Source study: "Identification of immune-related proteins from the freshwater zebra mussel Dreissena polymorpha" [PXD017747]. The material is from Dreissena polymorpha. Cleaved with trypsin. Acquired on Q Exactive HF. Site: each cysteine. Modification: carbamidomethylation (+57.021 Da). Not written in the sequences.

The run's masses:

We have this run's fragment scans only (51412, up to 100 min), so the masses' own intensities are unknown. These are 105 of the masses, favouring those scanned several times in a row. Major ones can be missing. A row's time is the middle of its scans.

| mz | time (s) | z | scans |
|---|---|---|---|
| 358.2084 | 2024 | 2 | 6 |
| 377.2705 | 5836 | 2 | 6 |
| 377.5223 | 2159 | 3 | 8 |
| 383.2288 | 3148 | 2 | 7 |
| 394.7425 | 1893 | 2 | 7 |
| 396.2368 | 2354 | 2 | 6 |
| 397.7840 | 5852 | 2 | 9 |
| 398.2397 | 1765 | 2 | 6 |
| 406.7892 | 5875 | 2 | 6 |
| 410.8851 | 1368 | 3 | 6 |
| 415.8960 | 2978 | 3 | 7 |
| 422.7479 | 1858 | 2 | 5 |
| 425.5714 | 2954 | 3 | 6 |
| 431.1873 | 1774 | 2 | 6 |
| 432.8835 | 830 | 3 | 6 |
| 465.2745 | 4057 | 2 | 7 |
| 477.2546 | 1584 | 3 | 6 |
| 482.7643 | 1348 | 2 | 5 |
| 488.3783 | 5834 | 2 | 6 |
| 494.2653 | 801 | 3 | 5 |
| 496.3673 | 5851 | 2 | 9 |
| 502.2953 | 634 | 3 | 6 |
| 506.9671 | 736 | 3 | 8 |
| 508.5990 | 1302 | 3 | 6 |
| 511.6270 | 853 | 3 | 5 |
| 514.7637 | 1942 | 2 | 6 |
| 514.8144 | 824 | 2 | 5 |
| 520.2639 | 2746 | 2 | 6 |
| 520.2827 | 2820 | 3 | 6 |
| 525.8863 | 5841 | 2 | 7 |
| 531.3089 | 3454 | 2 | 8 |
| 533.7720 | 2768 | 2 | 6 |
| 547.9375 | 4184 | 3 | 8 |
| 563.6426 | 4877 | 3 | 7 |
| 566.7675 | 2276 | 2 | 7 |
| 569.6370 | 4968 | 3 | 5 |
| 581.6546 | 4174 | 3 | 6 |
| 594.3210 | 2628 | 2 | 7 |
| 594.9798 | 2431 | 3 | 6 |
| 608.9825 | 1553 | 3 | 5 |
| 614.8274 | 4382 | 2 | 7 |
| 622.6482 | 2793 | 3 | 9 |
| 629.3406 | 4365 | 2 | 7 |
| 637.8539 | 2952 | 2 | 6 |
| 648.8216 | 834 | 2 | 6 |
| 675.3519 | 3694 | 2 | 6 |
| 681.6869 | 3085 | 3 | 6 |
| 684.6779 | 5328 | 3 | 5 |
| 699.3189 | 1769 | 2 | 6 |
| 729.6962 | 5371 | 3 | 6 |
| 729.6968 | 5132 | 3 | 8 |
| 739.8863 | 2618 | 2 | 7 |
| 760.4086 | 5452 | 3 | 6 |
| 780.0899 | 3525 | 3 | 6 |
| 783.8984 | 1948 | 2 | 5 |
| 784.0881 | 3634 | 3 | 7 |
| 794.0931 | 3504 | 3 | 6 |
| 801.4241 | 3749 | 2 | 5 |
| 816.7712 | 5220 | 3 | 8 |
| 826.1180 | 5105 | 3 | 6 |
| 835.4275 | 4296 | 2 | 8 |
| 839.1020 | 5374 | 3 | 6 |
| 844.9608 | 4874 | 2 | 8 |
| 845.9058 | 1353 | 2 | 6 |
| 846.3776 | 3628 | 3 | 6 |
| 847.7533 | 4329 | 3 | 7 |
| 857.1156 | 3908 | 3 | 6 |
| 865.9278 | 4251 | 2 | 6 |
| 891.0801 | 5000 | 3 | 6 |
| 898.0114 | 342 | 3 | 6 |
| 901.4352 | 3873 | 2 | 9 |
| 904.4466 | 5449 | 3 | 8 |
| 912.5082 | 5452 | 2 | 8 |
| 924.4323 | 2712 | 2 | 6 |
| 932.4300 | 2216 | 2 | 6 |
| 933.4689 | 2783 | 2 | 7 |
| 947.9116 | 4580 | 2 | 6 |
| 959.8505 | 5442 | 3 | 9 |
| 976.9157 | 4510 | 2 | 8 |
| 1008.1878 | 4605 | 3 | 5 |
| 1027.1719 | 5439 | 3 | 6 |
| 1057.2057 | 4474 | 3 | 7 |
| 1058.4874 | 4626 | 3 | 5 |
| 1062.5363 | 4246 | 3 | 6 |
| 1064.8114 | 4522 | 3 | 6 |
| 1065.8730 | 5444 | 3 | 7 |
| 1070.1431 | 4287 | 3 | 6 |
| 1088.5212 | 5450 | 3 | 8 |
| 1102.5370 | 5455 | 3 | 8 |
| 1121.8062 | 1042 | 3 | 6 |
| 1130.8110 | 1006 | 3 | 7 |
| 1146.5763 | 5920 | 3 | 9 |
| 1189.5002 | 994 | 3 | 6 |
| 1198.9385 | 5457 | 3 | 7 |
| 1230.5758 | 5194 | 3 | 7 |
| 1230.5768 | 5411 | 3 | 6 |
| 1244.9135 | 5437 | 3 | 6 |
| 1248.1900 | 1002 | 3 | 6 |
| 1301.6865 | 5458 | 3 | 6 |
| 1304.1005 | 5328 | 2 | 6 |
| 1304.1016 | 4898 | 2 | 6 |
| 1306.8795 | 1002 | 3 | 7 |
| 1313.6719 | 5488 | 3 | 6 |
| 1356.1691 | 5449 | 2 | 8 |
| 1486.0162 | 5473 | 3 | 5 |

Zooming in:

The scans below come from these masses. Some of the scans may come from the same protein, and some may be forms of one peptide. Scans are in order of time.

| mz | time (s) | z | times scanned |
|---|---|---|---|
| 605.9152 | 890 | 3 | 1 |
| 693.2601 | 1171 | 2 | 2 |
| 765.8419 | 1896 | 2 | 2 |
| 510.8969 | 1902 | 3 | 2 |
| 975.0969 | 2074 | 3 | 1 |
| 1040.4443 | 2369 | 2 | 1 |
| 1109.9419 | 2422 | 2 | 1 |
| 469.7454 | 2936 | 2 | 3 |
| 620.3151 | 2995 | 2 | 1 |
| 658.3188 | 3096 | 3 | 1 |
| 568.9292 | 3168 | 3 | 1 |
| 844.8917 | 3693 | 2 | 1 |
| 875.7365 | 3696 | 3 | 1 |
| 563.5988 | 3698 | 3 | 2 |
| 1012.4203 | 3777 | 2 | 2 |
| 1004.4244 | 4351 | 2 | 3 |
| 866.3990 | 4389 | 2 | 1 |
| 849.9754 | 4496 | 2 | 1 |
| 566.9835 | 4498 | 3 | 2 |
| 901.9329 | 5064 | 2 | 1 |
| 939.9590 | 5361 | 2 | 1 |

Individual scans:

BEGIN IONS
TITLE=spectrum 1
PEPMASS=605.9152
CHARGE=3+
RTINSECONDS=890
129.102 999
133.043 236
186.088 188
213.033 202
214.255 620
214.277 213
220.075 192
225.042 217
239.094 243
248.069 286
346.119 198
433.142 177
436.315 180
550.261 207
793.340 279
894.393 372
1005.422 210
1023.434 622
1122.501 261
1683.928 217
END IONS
Fragment ions:
m/z 129.102: y1-H2O
m/z 1023.434: y8
m/z 894.393: y7
m/z 248.069: b2
m/z 793.340: y6
m/z 1122.501: y9
m/z 133.043: immonium C(cam)
m/z 1005.422: y8-H2O
m/z 550.261: y4
m/z 220.075: a2
m/z 433.142: b4
Suggested sequence: SCNACTVETNECKDK 0.99
From: Metalloendopeptidase (DPMN_132826, A0A9D4FVU7)

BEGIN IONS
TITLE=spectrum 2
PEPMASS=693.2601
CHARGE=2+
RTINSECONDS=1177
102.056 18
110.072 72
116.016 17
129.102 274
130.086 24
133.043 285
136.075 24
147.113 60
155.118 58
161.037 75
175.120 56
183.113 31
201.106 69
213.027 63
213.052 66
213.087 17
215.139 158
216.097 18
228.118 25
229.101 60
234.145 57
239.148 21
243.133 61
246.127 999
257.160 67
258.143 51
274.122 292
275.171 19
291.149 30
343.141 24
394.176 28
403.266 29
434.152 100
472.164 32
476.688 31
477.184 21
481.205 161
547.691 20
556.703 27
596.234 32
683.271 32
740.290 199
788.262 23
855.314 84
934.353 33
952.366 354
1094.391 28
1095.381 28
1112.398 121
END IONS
Fragment ions:
m/z 246.127: a2
m/z 952.366: y9
m/z 274.122: b2
m/z 133.043: a1
m/z 129.102: y1-H2O
m/z 740.290: y7
m/z 481.205: y4
m/z 1112.398: y10
m/z 434.152: b3
m/z 855.314: y8
m/z 147.113: y1
m/z 234.145: y2
m/z 934.353: y9-H2O
m/z 683.271: y6
m/z 472.164: internal-PDGSD
m/z 596.234: y5
m/z 476.688: y9^2+
m/z 394.176: y3
m/z 1095.381: y10-NH3
m/z 1094.391: y10-H2O
m/z 556.703: y10^2+
m/z 130.086: y1-NH3
m/z 547.691: y10-H2O^2+
m/z 213.087: internal-PD
Suggested sequence: CICPDGSDSCSK 0.99
From: Metalloendopeptidase (DPMN_132826, A0A9D4FVU7)

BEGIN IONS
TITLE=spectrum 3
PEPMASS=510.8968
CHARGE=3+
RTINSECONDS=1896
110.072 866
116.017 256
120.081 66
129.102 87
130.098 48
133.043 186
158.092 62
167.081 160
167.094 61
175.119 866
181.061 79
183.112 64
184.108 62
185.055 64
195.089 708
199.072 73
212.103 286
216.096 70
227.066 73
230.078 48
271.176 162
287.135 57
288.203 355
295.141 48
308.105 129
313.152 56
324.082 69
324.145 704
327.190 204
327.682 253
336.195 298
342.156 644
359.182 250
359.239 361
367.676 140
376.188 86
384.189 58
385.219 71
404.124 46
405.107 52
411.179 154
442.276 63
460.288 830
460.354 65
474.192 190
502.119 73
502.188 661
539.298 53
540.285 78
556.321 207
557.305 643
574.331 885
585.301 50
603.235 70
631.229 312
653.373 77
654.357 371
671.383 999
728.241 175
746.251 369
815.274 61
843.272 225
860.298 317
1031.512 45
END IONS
Fragment ions:
m/z 671.383: y6
m/z 574.331: y5
m/z 175.119: y1
m/z 110.072: immonium H
m/z 460.288: y4
m/z 195.089: b2
m/z 324.145: b3-H2O
m/z 502.188: b4
m/z 342.156: b3
m/z 557.305: y5-NH3
m/z 654.357: y6-NH3
m/z 746.251: b6
m/z 359.239: y3
m/z 288.203: y2
m/z 860.298: b7
m/z 631.229: b5
m/z 336.195: y6^2+
m/z 212.103: internal-NP
m/z 327.682: y6-NH3^2+
m/z 843.272: b7-NH3
m/z 556.321: y5-H2O
m/z 327.190: y6-H2O^2+
m/z 474.192: a4
m/z 133.043: immonium C(cam)
m/z 728.241: b6-H2O
m/z 271.176: y2-NH3
m/z 308.105: internal-FC
m/z 653.373: y6-H2O
m/z 603.235: a5
m/z 216.096: internal-NT
m/z 120.081: immonium F
m/z 442.276: y4-H2O
m/z 184.108: internal-NP-CO
m/z 158.092: y1-NH3
m/z 167.094: a2
m/z 384.189: internal-PNTA
m/z 287.135: internal-NTA
m/z 313.152: internal-PNT
m/z 405.107: internal-CED
m/z 295.141: internal-PNT-H2O
m/z 230.078: internal-DN
Suggested sequence: HGFCEDNPNTALR 0.99
From: Metalloendopeptidase (DPMN_132826, A0A9D4FVU7)

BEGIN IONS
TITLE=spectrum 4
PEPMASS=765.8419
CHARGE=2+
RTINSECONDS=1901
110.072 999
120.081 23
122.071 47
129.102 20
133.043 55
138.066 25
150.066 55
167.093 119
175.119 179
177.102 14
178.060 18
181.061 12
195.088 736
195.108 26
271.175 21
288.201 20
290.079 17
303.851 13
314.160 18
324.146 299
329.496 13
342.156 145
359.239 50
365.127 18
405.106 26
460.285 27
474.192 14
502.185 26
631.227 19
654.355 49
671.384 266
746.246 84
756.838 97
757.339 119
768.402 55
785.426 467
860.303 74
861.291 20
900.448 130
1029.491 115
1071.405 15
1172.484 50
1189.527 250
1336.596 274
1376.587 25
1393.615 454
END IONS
Same neutral mass as scan 3, in a different charge state and at about the same time. Recurring here: scan 3's b5, b6, b7, y1, y2, y3, y4 and y6.
Fragment ions:
m/z 110.072: immonium H
m/z 195.088: b2
m/z 785.426: y7
m/z 1393.615: y12
m/z 324.146: b3-H2O
m/z 1336.596: y11
m/z 671.384: y6
m/z 1189.527: y10
m/z 175.119: y1
m/z 342.156: b3
m/z 900.448: y8
m/z 167.093: a2
m/z 757.339: prec-NH3^2+
m/z 1029.491: y9
m/z 756.838: prec-H2O^2+
m/z 746.246: b6
m/z 860.303: b7
m/z 133.043: immonium C(cam)
m/z 768.402: y7-NH3
m/z 1172.484: y10-NH3
m/z 359.239: y3
m/z 654.355: y6-NH3
m/z 460.285: y4
m/z 502.185: b4
m/z 405.106: internal-CED
m/z 1376.587: y12-NH3
m/z 120.081: immonium F
m/z 271.175: y2-NH3
m/z 288.201: y2
m/z 631.227: b5
m/z 365.127: internal-GFC
m/z 314.160: a3
m/z 290.079: internal-CE
m/z 1071.405: b9
m/z 474.192: a4
Suggested sequence: HGFCEDNPNTALR 0.99
From: Metalloendopeptidase (DPMN_132826, A0A9D4FVU7)

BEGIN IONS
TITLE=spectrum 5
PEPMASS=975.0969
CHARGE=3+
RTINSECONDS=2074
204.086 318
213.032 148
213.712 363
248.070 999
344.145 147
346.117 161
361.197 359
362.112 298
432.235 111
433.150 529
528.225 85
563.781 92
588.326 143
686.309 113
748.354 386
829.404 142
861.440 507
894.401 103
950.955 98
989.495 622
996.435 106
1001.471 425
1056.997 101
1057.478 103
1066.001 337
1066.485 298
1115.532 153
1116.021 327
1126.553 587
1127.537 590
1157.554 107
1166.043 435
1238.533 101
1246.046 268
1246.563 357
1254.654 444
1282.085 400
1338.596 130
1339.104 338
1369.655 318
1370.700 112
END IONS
Fragment ions:
m/z 248.070: b2
m/z 989.495: y8
m/z 1126.553: y9
m/z 433.150: b4
m/z 861.440: y7
m/z 1254.654: y10
m/z 1166.043: y19^2+
m/z 1001.471: y16^2+
m/z 748.354: y6
m/z 1339.104: y22^2+ isotope
m/z 1066.001: y17^2+
m/z 1369.655: y11
m/z 362.112: b3
m/z 1246.046: y20^2+
m/z 346.117: internal-CNA
m/z 1115.532: y18^2+
m/z 588.326: y5
m/z 829.404: y13^2+
m/z 1338.596: y22^2+
m/z 432.235: y3
m/z 1157.554: y19-NH3^2+
m/z 1057.478: y17-NH3^2+
m/z 1056.997: y17-H2O^2+
m/z 950.955: y15^2+
m/z 563.781: y9^2+
Suggested sequence: SCNACTVETNECKDKHQLCGVWAR 0.99
From: Metalloendopeptidase (DPMN_132826, A0A9D4FVU7)

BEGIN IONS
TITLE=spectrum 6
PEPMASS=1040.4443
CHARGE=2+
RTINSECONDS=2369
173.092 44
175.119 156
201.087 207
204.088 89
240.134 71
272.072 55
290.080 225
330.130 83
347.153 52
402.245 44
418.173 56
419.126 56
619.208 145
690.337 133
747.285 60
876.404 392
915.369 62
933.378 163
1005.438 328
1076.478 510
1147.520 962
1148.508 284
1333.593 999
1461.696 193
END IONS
Fragment ions:
m/z 1333.593: y11
m/z 1147.520: y10
m/z 1076.478: y9
m/z 876.404: y7
m/z 1005.438: y8
m/z 290.080: internal-EC
m/z 201.087: b2
m/z 1461.696: y12
m/z 933.378: b7
m/z 175.119: y1
m/z 619.208: b5
m/z 690.337: y5
m/z 330.130: b3
m/z 915.369: b7-H2O
m/z 418.173: internal-CEK
m/z 419.126: internal-EEC
m/z 272.072: internal-EC-H2O
m/z 173.092: a2
m/z 402.245: y3
Suggested sequence: AEECEKWAAEGECQINR 0.99
From: Metalloendopeptidase (DPMN_132826, A0A9D4FVU7)

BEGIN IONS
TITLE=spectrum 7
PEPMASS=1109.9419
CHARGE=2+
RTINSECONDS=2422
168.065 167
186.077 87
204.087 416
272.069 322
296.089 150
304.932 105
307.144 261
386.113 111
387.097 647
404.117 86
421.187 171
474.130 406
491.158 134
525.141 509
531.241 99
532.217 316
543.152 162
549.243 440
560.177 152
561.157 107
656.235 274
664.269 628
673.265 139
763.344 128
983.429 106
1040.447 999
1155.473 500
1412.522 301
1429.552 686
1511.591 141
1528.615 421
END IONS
Fragment ions:
m/z 1040.447: y9
m/z 1429.552: y12
m/z 387.097: b3-NH3
m/z 664.269: y5
m/z 1155.473: y10
m/z 549.243: y4
m/z 1528.615: y13
m/z 474.130: b4-NH3
m/z 272.069: b2-NH3
m/z 532.217: y4-NH3
m/z 1412.522: y12-NH3
m/z 307.144: y2
m/z 421.187: y3
m/z 560.177: b5-H2O
m/z 1511.591: y13-NH3
m/z 673.265: b6-H2O
m/z 491.158: b4
m/z 763.344: y6
m/z 386.113: b3-H2O
m/z 561.157: b5-NH3
m/z 983.429: y8
m/z 404.117: b3
Suggested sequence: QCDSSIVCNN[+0.9840]GGYVDQNCK 0.98
From: Metalloendopeptidase (DPMN_132826, A0A9D4FVU7)

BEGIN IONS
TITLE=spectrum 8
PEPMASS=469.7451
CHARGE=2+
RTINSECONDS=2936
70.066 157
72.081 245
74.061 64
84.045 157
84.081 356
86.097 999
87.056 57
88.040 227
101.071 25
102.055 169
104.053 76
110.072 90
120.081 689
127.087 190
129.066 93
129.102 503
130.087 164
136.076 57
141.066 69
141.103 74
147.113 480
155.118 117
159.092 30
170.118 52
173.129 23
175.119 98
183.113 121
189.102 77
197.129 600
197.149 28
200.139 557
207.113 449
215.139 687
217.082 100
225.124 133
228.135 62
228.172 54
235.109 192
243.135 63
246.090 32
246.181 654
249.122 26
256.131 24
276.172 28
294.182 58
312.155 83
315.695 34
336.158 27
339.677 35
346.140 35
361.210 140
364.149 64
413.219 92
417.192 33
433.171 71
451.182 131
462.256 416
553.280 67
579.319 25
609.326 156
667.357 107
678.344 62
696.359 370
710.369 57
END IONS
Fragment ions:
m/z 86.097: immonium L/I
m/z 120.081: immonium F
m/z 215.139: a2
m/z 246.181: y2
m/z 129.102: y1-H2O
m/z 147.113: y1
m/z 207.113: internal-SF-CO
m/z 462.256: y4
m/z 696.359: y6
m/z 84.081: immonium K-NH3
m/z 72.081: immonium V
m/z 88.040: immonium D
m/z 235.109: internal-SF
m/z 102.055: a1
m/z 130.087: y1-NH3
m/z 84.045: immonium E-H2O
m/z 609.326: y5
m/z 361.210: y3
m/z 225.124: b2-H2O
m/z 451.182: internal-SFTD
m/z 217.082: internal-TD
m/z 312.155: b3-H2O
m/z 74.061: immonium T
m/z 364.149: internal-FTD
m/z 243.135: b2
m/z 678.344: y6-H2O
m/z 228.172: y2-H2O
m/z 339.677: y6-H2O^2+
m/z 346.140: internal-FTD-H2O
m/z 336.158: internal-SFT
m/z 249.122: internal-FT
Suggested sequence: ELSFTDVK 0.98
From: Metalloendopeptidase (DPMN_132826, A0A9D4FVU7)

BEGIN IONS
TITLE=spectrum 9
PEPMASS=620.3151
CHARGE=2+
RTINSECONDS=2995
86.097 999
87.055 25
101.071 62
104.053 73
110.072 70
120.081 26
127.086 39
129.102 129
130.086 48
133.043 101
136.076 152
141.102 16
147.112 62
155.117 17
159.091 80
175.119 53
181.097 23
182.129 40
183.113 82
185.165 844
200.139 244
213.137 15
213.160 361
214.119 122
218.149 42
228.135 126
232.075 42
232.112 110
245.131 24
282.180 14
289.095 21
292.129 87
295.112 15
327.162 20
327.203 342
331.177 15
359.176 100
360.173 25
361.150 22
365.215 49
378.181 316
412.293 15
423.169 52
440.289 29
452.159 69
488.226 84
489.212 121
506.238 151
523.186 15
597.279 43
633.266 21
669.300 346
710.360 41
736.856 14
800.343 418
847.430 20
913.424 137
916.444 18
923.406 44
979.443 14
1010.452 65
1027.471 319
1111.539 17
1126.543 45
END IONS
Fragment ions:
m/z 86.097: immonium L/I
m/z 185.165: a2
m/z 800.343: y6
m/z 213.160: b2
m/z 669.300: y5
m/z 327.203: b3
m/z 1027.471: y8
m/z 378.181: y3
m/z 200.139: y2-H2O
m/z 136.076: immonium Y
m/z 506.238: y4
m/z 913.424: y7
m/z 129.102: y1-H2O
m/z 228.135: internal-NL
m/z 214.119: internal-VN
m/z 489.212: y4-NH3
m/z 133.043: immonium C(cam)
m/z 359.176: internal-NLM
m/z 292.129: internal-YQ
m/z 488.226: y4-H2O
m/z 104.053: immonium M
m/z 452.159: internal-YQC
m/z 1010.452: y8-NH3
m/z 101.071: immonium Q
m/z 147.112: y1
m/z 423.169: internal-MYQ
m/z 130.086: y1-NH3
m/z 1126.543: y9
m/z 218.149: y2
m/z 232.075: internal-CA
m/z 440.289: b4
m/z 360.173: y3-H2O
m/z 87.055: immonium N
m/z 245.131: internal-LM
m/z 361.150: y3-NH3
m/z 289.095: internal-QC
m/z 295.112: internal-MY
m/z 412.293: a4
Suggested sequence: IVNLMYQCAK 0.99
From: Metalloendopeptidase (DPMN_132826, A0A9D4FVU7)

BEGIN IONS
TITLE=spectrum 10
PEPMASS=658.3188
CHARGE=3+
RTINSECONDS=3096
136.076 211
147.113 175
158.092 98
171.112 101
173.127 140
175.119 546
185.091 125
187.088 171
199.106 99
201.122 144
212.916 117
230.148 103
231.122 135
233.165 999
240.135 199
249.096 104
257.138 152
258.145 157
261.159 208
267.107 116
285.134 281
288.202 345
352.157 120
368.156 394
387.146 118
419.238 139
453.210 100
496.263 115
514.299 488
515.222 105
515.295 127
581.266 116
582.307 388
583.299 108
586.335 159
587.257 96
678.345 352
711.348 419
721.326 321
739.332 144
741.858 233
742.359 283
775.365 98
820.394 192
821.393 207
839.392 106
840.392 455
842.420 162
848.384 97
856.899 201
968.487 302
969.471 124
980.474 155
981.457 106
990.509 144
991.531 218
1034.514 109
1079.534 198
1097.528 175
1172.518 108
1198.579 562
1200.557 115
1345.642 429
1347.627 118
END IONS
Fragment ions:
m/z 233.165: a2
m/z 1198.579: y9
m/z 175.119: y1
m/z 840.392: y6
m/z 1345.642: y10
m/z 711.348: y5
m/z 368.156: internal-TEH
m/z 582.307: y4
m/z 288.202: y2
m/z 968.487: y7
m/z 742.359: y11^2+ isotope
m/z 285.134: internal-HF
m/z 741.858: y11^2+
m/z 136.076: immonium Y
m/z 261.159: b2
m/z 856.899: y13^2+
m/z 240.135: internal-EK-H2O
m/z 1097.528: y8
m/z 258.145: internal-EK
m/z 257.138: internal-HF-CO
m/z 419.238: y3
m/z 267.107: internal-EH
m/z 515.222: internal-TEHF
m/z 249.096: internal-EH-H2O
m/z 230.148: internal-EK-CO
m/z 158.092: y1-NH3
m/z 848.384: y13-NH3^2+
Suggested sequence: FITEHFTEKEEYMIR 0.99
From: Metalloendopeptidase (DPMN_132826, A0A9D4FVU7)

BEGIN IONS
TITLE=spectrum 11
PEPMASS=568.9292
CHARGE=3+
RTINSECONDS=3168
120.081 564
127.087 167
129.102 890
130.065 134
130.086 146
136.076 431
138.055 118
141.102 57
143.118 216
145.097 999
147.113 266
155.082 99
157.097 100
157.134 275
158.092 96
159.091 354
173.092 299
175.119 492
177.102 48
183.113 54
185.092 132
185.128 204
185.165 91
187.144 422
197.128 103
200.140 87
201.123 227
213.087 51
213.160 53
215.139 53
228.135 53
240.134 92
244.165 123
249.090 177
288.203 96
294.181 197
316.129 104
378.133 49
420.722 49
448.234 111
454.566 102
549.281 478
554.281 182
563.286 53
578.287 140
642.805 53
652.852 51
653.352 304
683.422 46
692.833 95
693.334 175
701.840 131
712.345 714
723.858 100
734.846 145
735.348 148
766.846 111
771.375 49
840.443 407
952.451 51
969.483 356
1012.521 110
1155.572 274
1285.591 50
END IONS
Fragment ions:
m/z 145.097: a2
m/z 712.345: y5
m/z 175.119: y1
m/z 549.281: y4
m/z 136.076: immonium Y
m/z 840.443: y6
m/z 969.483: y7
m/z 159.091: immonium W
m/z 173.092: b2
m/z 1155.572: y8
m/z 249.090: internal-M[+15.9949]T
m/z 693.334: y10^2+
m/z 735.348: y11-CH4SO^2+ isotope
m/z 734.846: y11-CH4SO^2+
m/z 578.287: y8^2+
m/z 448.234: y3
m/z 766.846: y11^2+
m/z 316.129: internal-EW
m/z 155.082: b2-H2O
m/z 158.092: y1-NH3
m/z 288.203: y2
m/z 642.805: y9^2+
m/z 952.451: y7-NH3
m/z 378.133: internal-M[+15.9949]TE
m/z 420.722: y6^2+
Suggested sequence: TAM[+15.9949]TEWEKYTCLR 0.99
From: Metalloendopeptidase (DPMN_132826, A0A9D4FVU7)

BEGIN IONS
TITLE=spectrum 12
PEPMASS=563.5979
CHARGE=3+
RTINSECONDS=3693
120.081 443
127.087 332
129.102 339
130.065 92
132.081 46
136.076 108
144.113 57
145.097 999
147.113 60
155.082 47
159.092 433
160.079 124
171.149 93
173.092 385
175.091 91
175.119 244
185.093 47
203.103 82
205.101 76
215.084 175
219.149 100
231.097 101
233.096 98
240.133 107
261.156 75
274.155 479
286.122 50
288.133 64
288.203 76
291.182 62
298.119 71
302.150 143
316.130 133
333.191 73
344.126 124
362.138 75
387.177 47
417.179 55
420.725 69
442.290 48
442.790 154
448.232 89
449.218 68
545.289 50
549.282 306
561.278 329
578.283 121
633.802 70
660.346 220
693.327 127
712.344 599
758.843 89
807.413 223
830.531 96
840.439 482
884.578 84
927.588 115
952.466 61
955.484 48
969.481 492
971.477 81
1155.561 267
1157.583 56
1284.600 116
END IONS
Against scan 11, the neutral mass is about 15.99 Da lighter. The peaks in common include that scan's y4, y5, y6, y6^2+, y7, y8, y8^2+ and y10^2+. Moved by the same mass, divided by the ion's charge: that scan's y11^2+ to 758.843.
Fragment ions:
m/z 145.097: a2
m/z 712.344: y5
m/z 969.481: y7
m/z 840.439: y6
m/z 159.092: immonium W
m/z 173.092: b2
m/z 549.282: y4
m/z 1155.561: y8
m/z 175.119: y1
m/z 215.084: internal-MT-H2O
m/z 316.130: internal-EW
m/z 693.327: y10^2+
m/z 344.126: internal-MTE-H2O
m/z 578.283: y8^2+
m/z 1284.600: y9
m/z 136.076: immonium Y
m/z 231.097: internal-TE
m/z 233.096: internal-MT
m/z 448.232: y3
m/z 758.843: y11^2+
m/z 203.103: internal-TE-CO
m/z 205.101: internal-MT-CO
m/z 288.203: y2
m/z 362.138: internal-MTE
m/z 298.119: internal-EW-H2O
m/z 633.802: y9-H2O^2+
m/z 420.725: y6^2+
m/z 288.133: internal-EW-CO
m/z 417.179: internal-TEW
m/z 286.122: b3-H2O
m/z 155.082: b2-H2O
Suggested sequence: TAMTEWEKYTCLR 0.99
From: Metalloendopeptidase (DPMN_132826, A0A9D4FVU7)

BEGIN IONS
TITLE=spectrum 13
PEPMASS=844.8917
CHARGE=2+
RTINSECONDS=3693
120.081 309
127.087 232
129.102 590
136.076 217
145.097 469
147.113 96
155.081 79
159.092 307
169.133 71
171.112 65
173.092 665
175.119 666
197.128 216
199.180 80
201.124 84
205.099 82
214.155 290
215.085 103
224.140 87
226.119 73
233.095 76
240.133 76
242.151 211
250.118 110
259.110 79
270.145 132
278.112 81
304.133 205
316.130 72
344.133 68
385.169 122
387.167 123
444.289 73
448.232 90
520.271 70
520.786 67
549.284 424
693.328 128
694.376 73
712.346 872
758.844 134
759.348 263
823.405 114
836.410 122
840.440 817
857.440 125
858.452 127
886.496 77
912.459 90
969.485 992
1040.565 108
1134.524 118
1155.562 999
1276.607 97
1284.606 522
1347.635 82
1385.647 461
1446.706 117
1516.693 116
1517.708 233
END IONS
The same neutral mass as scan 12, in a different charge state and at about the same time. Shared peaks include that scan's y4, y5, y6, y7, y8, y9, y10^2+ and y11^2+.
Fragment ions:
m/z 1155.562: y8
m/z 969.485: y7
m/z 712.346: y5
m/z 840.440: y6
m/z 175.119: y1
m/z 173.092: b2
m/z 1284.606: y9
m/z 145.097: a2
m/z 1385.647: y10
m/z 549.284: y4
m/z 159.092: immonium W
m/z 136.076: immonium Y
m/z 304.133: b3
m/z 758.844: y11^2+
m/z 693.328: y10^2+
m/z 387.167: b4-H2O
m/z 1516.693: y11
m/z 823.405: y6-NH3
m/z 215.085: internal-MT-H2O
m/z 448.232: y3
m/z 205.099: internal-MT-CO
m/z 155.081: b2-H2O
m/z 233.095: internal-MT
m/z 316.130: internal-EW
Suggested sequence: TAMTEWEKYTCLR 0.99
From: Metalloendopeptidase (DPMN_132826, A0A9D4FVU7)

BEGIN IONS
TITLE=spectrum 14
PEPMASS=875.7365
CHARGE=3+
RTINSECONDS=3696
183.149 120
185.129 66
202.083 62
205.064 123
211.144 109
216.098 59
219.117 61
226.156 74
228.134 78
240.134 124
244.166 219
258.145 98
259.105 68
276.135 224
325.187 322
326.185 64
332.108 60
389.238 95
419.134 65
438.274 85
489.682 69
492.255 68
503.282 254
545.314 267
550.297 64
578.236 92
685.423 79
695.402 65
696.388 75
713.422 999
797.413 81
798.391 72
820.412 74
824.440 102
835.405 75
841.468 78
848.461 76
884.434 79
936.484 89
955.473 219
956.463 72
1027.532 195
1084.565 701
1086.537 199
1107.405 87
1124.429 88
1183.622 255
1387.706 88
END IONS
Fragment ions:
m/z 713.422: y6
m/z 1084.565: y10
m/z 325.187: internal-PLN
m/z 1183.622: y11
m/z 503.282: y4
m/z 276.135: b2
m/z 1027.532: y9
m/z 205.064: internal-GM[+15.9949]
m/z 183.149: internal-PL-CO
m/z 211.144: internal-PL
m/z 824.440: y7-NH3
m/z 258.145: y2-H2O
m/z 389.238: y3
m/z 578.236: b5
m/z 1124.429: b10
m/z 1387.706: y13
m/z 1107.405: b10-NH3
m/z 841.468: y7
m/z 228.134: internal-LN
m/z 696.388: y6-NH3
m/z 259.105: b2-NH3
m/z 695.402: y6-H2O
m/z 419.134: internal-GCNS
m/z 202.083: internal-NS
m/z 216.098: internal-SQ
Suggested sequence: FQNGMGCNSQLGM[+15.9949]VGGEQPLNLEK selected as M+1 0.85
From: Metalloendopeptidase (DPMN_132826, A0A9D4FVU7)

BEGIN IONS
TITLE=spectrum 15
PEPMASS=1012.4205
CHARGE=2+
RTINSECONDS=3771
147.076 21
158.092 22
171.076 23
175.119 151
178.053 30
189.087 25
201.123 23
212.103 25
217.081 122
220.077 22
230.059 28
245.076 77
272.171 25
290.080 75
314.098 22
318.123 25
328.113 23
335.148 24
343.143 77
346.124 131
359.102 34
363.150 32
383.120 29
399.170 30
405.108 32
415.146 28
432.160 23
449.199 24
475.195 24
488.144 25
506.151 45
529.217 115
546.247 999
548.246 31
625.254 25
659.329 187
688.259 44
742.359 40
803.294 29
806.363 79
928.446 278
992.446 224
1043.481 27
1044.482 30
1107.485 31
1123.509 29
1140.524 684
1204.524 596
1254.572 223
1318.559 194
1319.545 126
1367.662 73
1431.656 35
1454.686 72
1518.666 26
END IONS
Fragment ions:
m/z 546.247: y4
m/z 1140.524: y9-CH4SO
m/z 1204.524: y9
m/z 928.446: y7-CH4SO
m/z 992.446: y7
m/z 1254.572: y10-CH4SO
m/z 1318.559: y10
m/z 659.329: y5
m/z 175.119: y1
m/z 346.124: b3
m/z 217.081: b2
m/z 529.217: y4-NH3
m/z 806.363: y6
m/z 245.076: internal-DE
m/z 290.080: internal-EC
m/z 1454.686: y12-CH4SO
m/z 506.151: b4
m/z 688.259: b6-H2O
m/z 1431.656: y11
m/z 405.108: internal-DEC
m/z 1107.485: y8
m/z 803.294: b7-NH3
m/z 1518.666: y12
m/z 318.123: y2-NH3
m/z 189.087: a2
m/z 212.103: internal-NP
m/z 488.144: b4-H2O
m/z 335.148: y2
m/z 449.199: y3
m/z 475.195: internal-CSLN
m/z 328.113: b3-H2O
m/z 201.123: internal-SL
m/z 432.160: y3-NH3
m/z 158.092: y1-NH3
Suggested sequence: TDECSLNPDWM[+15.9949]IPNCR 0.99
From: Metalloendopeptidase (DPMN_132826, A0A9D4FVU7)

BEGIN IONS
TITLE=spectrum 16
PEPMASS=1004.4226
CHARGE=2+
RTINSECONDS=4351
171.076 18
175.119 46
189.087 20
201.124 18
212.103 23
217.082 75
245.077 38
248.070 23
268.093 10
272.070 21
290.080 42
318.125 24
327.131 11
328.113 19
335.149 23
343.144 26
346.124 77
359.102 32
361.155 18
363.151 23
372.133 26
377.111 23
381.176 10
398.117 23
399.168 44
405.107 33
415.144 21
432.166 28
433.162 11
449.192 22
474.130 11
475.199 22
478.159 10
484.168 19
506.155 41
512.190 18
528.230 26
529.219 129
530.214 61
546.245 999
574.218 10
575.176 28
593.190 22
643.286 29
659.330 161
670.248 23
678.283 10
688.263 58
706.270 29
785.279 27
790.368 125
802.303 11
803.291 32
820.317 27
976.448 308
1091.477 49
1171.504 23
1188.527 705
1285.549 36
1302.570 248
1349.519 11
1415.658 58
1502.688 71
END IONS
Relative to scan 15, this peptide measures about 16.00 Da lighter. Shared peaks include that scan's b2, b3, b4, y1, y2, y3, y4 and y5. Moved by the same mass: scan 15's y6 to 790.368, y7 to 976.448, y8 to 1091.477, y9 to 1188.527, y10 to 1302.570.
Fragment ions:
m/z 546.245: y4
m/z 1188.527: y9
m/z 976.448: y7
m/z 1302.570: y10
m/z 659.330: y5
m/z 529.219: y4-NH3
m/z 790.368: y6
m/z 346.124: b3
m/z 217.082: b2
m/z 1502.688: y12
m/z 688.263: b6-H2O
m/z 1415.658: y11
m/z 1091.477: y8
m/z 175.119: y1
m/z 399.168: internal-PDW
m/z 290.080: internal-EC
m/z 506.155: b4
m/z 245.077: internal-DE
m/z 1285.549: y10-NH3
m/z 405.107: internal-DEC
m/z 359.102: internal-ECS-H2O
m/z 803.291: b7-NH3
m/z 643.286: internal-PDWMI
m/z 706.270: b6
m/z 575.176: b5-H2O
m/z 432.166: y3-NH3
m/z 820.317: b7
m/z 528.230: y4-H2O
m/z 343.144: internal-CSL-H2O
m/z 372.133: internal-PNC
m/z 318.125: internal-WM
m/z 248.070: internal-CS
m/z 377.111: internal-ECS
m/z 1171.504: y9-NH3
m/z 212.103: internal-NP
m/z 335.149: y2
m/z 475.199: internal-CSLN
m/z 593.190: b5
m/z 449.192: y3
m/z 272.070: internal-EC-H2O
m/z 189.087: a2
m/z 328.113: b3-H2O
m/z 201.124: internal-SL
m/z 361.155: internal-CSL
m/z 802.303: b7-H2O
m/z 1349.519: b11
m/z 327.131: internal-NPD
m/z 478.159: a4
Suggested sequence: TDECSLNPDWMIPNCR 0.99
From: Metalloendopeptidase (DPMN_132826, A0A9D4FVU7)

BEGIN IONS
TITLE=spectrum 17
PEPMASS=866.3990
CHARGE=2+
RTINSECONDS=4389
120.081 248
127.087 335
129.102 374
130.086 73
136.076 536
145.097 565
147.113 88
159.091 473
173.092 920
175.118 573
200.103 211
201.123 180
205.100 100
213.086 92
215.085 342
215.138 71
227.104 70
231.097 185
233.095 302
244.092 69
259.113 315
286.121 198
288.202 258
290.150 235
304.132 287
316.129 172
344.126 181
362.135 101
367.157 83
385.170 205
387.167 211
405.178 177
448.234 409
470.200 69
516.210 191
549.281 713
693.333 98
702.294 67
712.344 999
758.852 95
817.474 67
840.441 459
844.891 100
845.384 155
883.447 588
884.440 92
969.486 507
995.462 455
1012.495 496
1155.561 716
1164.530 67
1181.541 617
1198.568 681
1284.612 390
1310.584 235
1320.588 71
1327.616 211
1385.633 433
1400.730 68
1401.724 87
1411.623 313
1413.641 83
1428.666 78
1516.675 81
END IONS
Relative to scan 12, the neutral mass is about 43.01 Da heavier. The peaks in common include that scan's b2, y1, y2, y3, y4 and y5. Shifted by that mass: scan 12's y6 to 883.447, y7 to 1012.495, y8 to 1198.568, y9 to 1327.616.
Fragment ions:
m/z 712.344: y5
m/z 173.092: b2
m/z 549.281: y4
m/z 1198.568: y8
m/z 1181.541: y8-NH3
m/z 883.447: y6
m/z 175.118: y1
m/z 145.097: a2
m/z 136.076: immonium Y
m/z 1012.495: y7
m/z 159.091: immonium W
m/z 995.462: y7-NH3
m/z 448.234: y3
m/z 215.085: internal-MT-H2O
m/z 1411.623: y10-NH3
m/z 233.095: internal-MT
m/z 304.132: b3
m/z 288.202: y2
m/z 1310.584: y9-NH3
m/z 387.167: b4-H2O
m/z 1327.616: y9
m/z 286.121: b3-H2O
m/z 516.210: b5-H2O
m/z 231.097: internal-TE
m/z 344.126: internal-MTE-H2O
m/z 405.178: b4
m/z 316.129: internal-EW
m/z 362.135: internal-MTE
m/z 205.100: internal-MT-CO
m/z 213.086: internal-TE-H2O
m/z 1428.666: y10
m/z 702.294: b6-H2O
Suggested sequence: TAMTEWEK[+43.0058]YTCLR 0.90
From: Metalloendopeptidase (DPMN_132826, A0A9D4FVU7)

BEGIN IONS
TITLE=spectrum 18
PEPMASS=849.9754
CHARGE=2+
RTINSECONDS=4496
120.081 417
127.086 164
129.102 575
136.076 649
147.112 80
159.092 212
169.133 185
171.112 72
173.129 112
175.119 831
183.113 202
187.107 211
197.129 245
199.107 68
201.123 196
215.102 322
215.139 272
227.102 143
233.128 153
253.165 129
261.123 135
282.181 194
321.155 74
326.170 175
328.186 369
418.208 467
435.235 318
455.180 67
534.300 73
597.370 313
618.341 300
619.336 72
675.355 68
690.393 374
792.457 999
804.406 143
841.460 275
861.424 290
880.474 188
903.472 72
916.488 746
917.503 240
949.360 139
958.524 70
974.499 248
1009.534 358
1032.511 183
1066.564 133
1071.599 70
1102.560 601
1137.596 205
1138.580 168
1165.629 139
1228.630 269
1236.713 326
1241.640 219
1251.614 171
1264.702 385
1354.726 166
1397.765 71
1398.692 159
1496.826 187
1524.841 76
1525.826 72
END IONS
Fragment ions:
m/z 792.457: y13^2+
m/z 175.119: y1
m/z 916.488: y8
m/z 136.076: immonium Y
m/z 1102.560: y9
m/z 418.208: y3-NH3
m/z 1264.702: b11
m/z 690.393: y6
m/z 328.186: b3
m/z 1009.534: b8
m/z 1236.713: a11
m/z 215.102: b2
m/z 435.235: y3
m/z 597.370: b5
m/z 841.460: prec-NH3^2+
m/z 197.129: internal-VP
m/z 1241.640: y10-NH3
m/z 159.092: immonium W
m/z 187.107: a2
m/z 169.133: internal-VP-CO
m/z 1354.726: y11-NH3
m/z 233.128: internal-PY-CO
m/z 227.102: internal-PE
m/z 1165.629: b10
m/z 261.123: internal-PY
m/z 1066.564: b9
m/z 321.155: y2-NH3
m/z 534.300: y4
m/z 199.107: internal-PE-CO
Suggested sequence: DVILRWPEGVVPYR 0.90
From: Metalloendopeptidase (DPMN_132826, A0A9D4FVU7)

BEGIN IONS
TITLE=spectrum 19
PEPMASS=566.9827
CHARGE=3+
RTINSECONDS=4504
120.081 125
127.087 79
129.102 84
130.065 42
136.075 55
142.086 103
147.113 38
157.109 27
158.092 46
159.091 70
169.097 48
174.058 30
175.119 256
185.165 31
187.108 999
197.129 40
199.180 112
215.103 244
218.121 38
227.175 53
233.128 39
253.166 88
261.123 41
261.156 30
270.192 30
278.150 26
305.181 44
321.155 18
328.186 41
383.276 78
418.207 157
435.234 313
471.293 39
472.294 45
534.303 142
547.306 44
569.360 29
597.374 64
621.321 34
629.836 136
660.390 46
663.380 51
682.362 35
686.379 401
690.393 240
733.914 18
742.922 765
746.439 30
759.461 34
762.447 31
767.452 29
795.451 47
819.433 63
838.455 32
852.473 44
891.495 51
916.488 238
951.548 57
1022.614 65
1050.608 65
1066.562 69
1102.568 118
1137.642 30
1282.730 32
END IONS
Same neutral mass as scan 18, at another charge and at about the same time. The peaks in common include that scan's b5, b9, y1, y3, y4, y6, y8 and y9.
Fragment ions:
m/z 187.108: a2
m/z 742.922: y12^2+
m/z 686.379: y11^2+
m/z 435.234: y3
m/z 175.119: y1
m/z 215.103: b2
m/z 690.393: y6
m/z 916.488: y8
m/z 418.207: y3-NH3
m/z 534.303: y4
m/z 629.836: y10^2+
m/z 1102.568: y9
m/z 199.180: internal-IL-CO
m/z 383.276: internal-ILR
m/z 159.091: immonium W
m/z 1066.562: b9
m/z 597.374: b5
m/z 819.433: y7
m/z 136.075: immonium Y
m/z 227.175: internal-IL
m/z 158.092: y1-NH3
m/z 261.123: internal-PY
m/z 328.186: b3
m/z 197.129: internal-VP
m/z 233.128: internal-PY-CO
m/z 218.121: y3^2+
m/z 621.321: y10-NH3^2+
m/z 270.192: internal-LR
m/z 157.109: y1-H2O
m/z 321.155: y2-NH3
m/z 733.914: y12-H2O^2+
Suggested sequence: DVILRWPEGVVPYR 0.99
From: Metalloendopeptidase (DPMN_132826, A0A9D4FVU7)

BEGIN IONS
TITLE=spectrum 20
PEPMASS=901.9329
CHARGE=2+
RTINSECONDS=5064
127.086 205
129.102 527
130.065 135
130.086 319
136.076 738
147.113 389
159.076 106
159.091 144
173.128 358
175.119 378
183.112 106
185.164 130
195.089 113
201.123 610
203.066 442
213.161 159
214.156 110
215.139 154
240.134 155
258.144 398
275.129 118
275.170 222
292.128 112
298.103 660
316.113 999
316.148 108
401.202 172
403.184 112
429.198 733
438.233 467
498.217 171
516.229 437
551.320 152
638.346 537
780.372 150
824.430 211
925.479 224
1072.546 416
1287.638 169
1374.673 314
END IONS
Fragment ions:
m/z 316.113: b3
m/z 136.076: immonium Y
m/z 429.198: b4
m/z 298.103: b3-H2O
m/z 201.123: internal-LS
m/z 638.346: y5
m/z 129.102: y1-H2O
m/z 438.233: y3
m/z 203.066: internal-SD
m/z 516.229: b5
m/z 1072.546: y8
m/z 258.144: y2-NH3
m/z 147.113: y1
m/z 173.128: internal-LS-CO
m/z 130.086: y1-NH3
m/z 1374.673: y11
m/z 925.479: y7
m/z 275.170: y2
m/z 824.430: y6
m/z 401.202: a4
m/z 498.217: b5-H2O
m/z 1287.638: y10
m/z 551.320: y4
m/z 159.091: immonium W
m/z 403.184: internal-SDLS
m/z 292.128: internal-YQ
m/z 316.148: internal-SDL
m/z 183.112: internal-LS-H2O
Suggested sequence: [+42.0106]-ASDLSSQFTWSLYQK 0.99
From: Serpin domain-containing protein (DPMN_160153, A0A9D4INI1)

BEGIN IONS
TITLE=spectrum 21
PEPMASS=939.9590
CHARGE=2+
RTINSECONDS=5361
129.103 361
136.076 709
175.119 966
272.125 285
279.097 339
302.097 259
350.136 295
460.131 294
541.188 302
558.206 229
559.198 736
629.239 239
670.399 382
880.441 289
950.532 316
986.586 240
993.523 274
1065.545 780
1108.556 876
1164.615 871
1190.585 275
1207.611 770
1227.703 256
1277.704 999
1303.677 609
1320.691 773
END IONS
Fragment ions:
m/z 175.119: y1
m/z 1108.556: y9
m/z 1320.691: y11
m/z 1207.611: y10
m/z 559.198: b6
m/z 1303.677: y11-NH3
m/z 541.188: b6-H2O
m/z 460.131: b5
m/z 880.441: y7
m/z 272.125: internal-DGV
m/z 1190.585: y10-NH3
m/z 993.523: y8
Suggested sequence: DGDDGVIVDIANK[+43.0058]MFAR 0.30
From: Serpin domain-containing protein (DPMN_160153, A0A9D4INI1), if the peptide is right

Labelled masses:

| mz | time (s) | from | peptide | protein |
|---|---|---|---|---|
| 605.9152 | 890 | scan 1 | SCNACTVETNECKDK | Metalloendopeptidase (A0A9D4FVU7) |
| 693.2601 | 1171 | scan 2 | CICPDGSDSCSK | Metalloendopeptidase (A0A9D4FVU7) |
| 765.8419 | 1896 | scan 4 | HGFCEDNPNTALR | Metalloendopeptidase (A0A9D4FVU7) |
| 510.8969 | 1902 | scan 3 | HGFCEDNPNTALR | Metalloendopeptidase (A0A9D4FVU7) |
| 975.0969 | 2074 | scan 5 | SCNACTVETNECKDKHQLCGVWAR | Metalloendopeptidase (A0A9D4FVU7) |
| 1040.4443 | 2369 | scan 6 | AEECEKWAAEGECQINR | Metalloendopeptidase (A0A9D4FVU7) |
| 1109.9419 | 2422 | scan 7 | QCDSSIVCNN[+0.9840]GGYVDQNCK | Metalloendopeptidase (A0A9D4FVU7) |
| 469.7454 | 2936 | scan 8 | ELSFTDVK | Metalloendopeptidase (A0A9D4FVU7) |
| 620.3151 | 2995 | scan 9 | IVNLMYQCAK | Metalloendopeptidase (A0A9D4FVU7) |
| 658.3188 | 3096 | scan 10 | FITEHFTEKEEYMIR | Metalloendopeptidase (A0A9D4FVU7) |
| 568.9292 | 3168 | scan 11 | TAM[+15.9949]TEWEKYTCLR | Metalloendopeptidase (A0A9D4FVU7) |
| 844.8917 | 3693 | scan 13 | TAMTEWEKYTCLR | Metalloendopeptidase (A0A9D4FVU7) |
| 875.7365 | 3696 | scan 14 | FQNGMGCNSQLGM[+15.9949]VGGEQPLNLEK selected as M+1 | Metalloendopeptidase (A0A9D4FVU7) |
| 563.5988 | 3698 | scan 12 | TAMTEWEKYTCLR | Metalloendopeptidase (A0A9D4FVU7) |
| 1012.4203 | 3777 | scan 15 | TDECSLNPDWM[+15.9949]IPNCR | Metalloendopeptidase (A0A9D4FVU7) |
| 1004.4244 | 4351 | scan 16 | TDECSLNPDWMIPNCR | Metalloendopeptidase (A0A9D4FVU7) |
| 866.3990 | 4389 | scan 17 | TAMTEWEK[+43.0058]YTCLR | Metalloendopeptidase (A0A9D4FVU7) |
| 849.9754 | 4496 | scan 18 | DVILRWPEGVVPYR | Metalloendopeptidase (A0A9D4FVU7) |
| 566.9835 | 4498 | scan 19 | DVILRWPEGVVPYR | Metalloendopeptidase (A0A9D4FVU7) |
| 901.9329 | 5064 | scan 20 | [+42.0106]-ASDLSSQFTWSLYQK | Serpin domain-containing protein (A0A9D4INI1) |
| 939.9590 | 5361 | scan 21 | DGDDGVIVDIANK[+43.0058]MFAR (only a guess) | Serpin domain-containing protein (A0A9D4INI1), if the peptide is right |

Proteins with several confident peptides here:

- Scans 1, 2, 3, 4, 5, 6, 7, 8, 9, 10, 11, 12, 13, 14, 15, 16, 17, 18 and 19: 13 peptides of Metalloendopeptidase (DPMN_132826, A0A9D4FVU7). These scans cover residues 126-167, 181-204, 306-354, 464-480, 528-543, 696-708 and 713-736 of its 758 residues.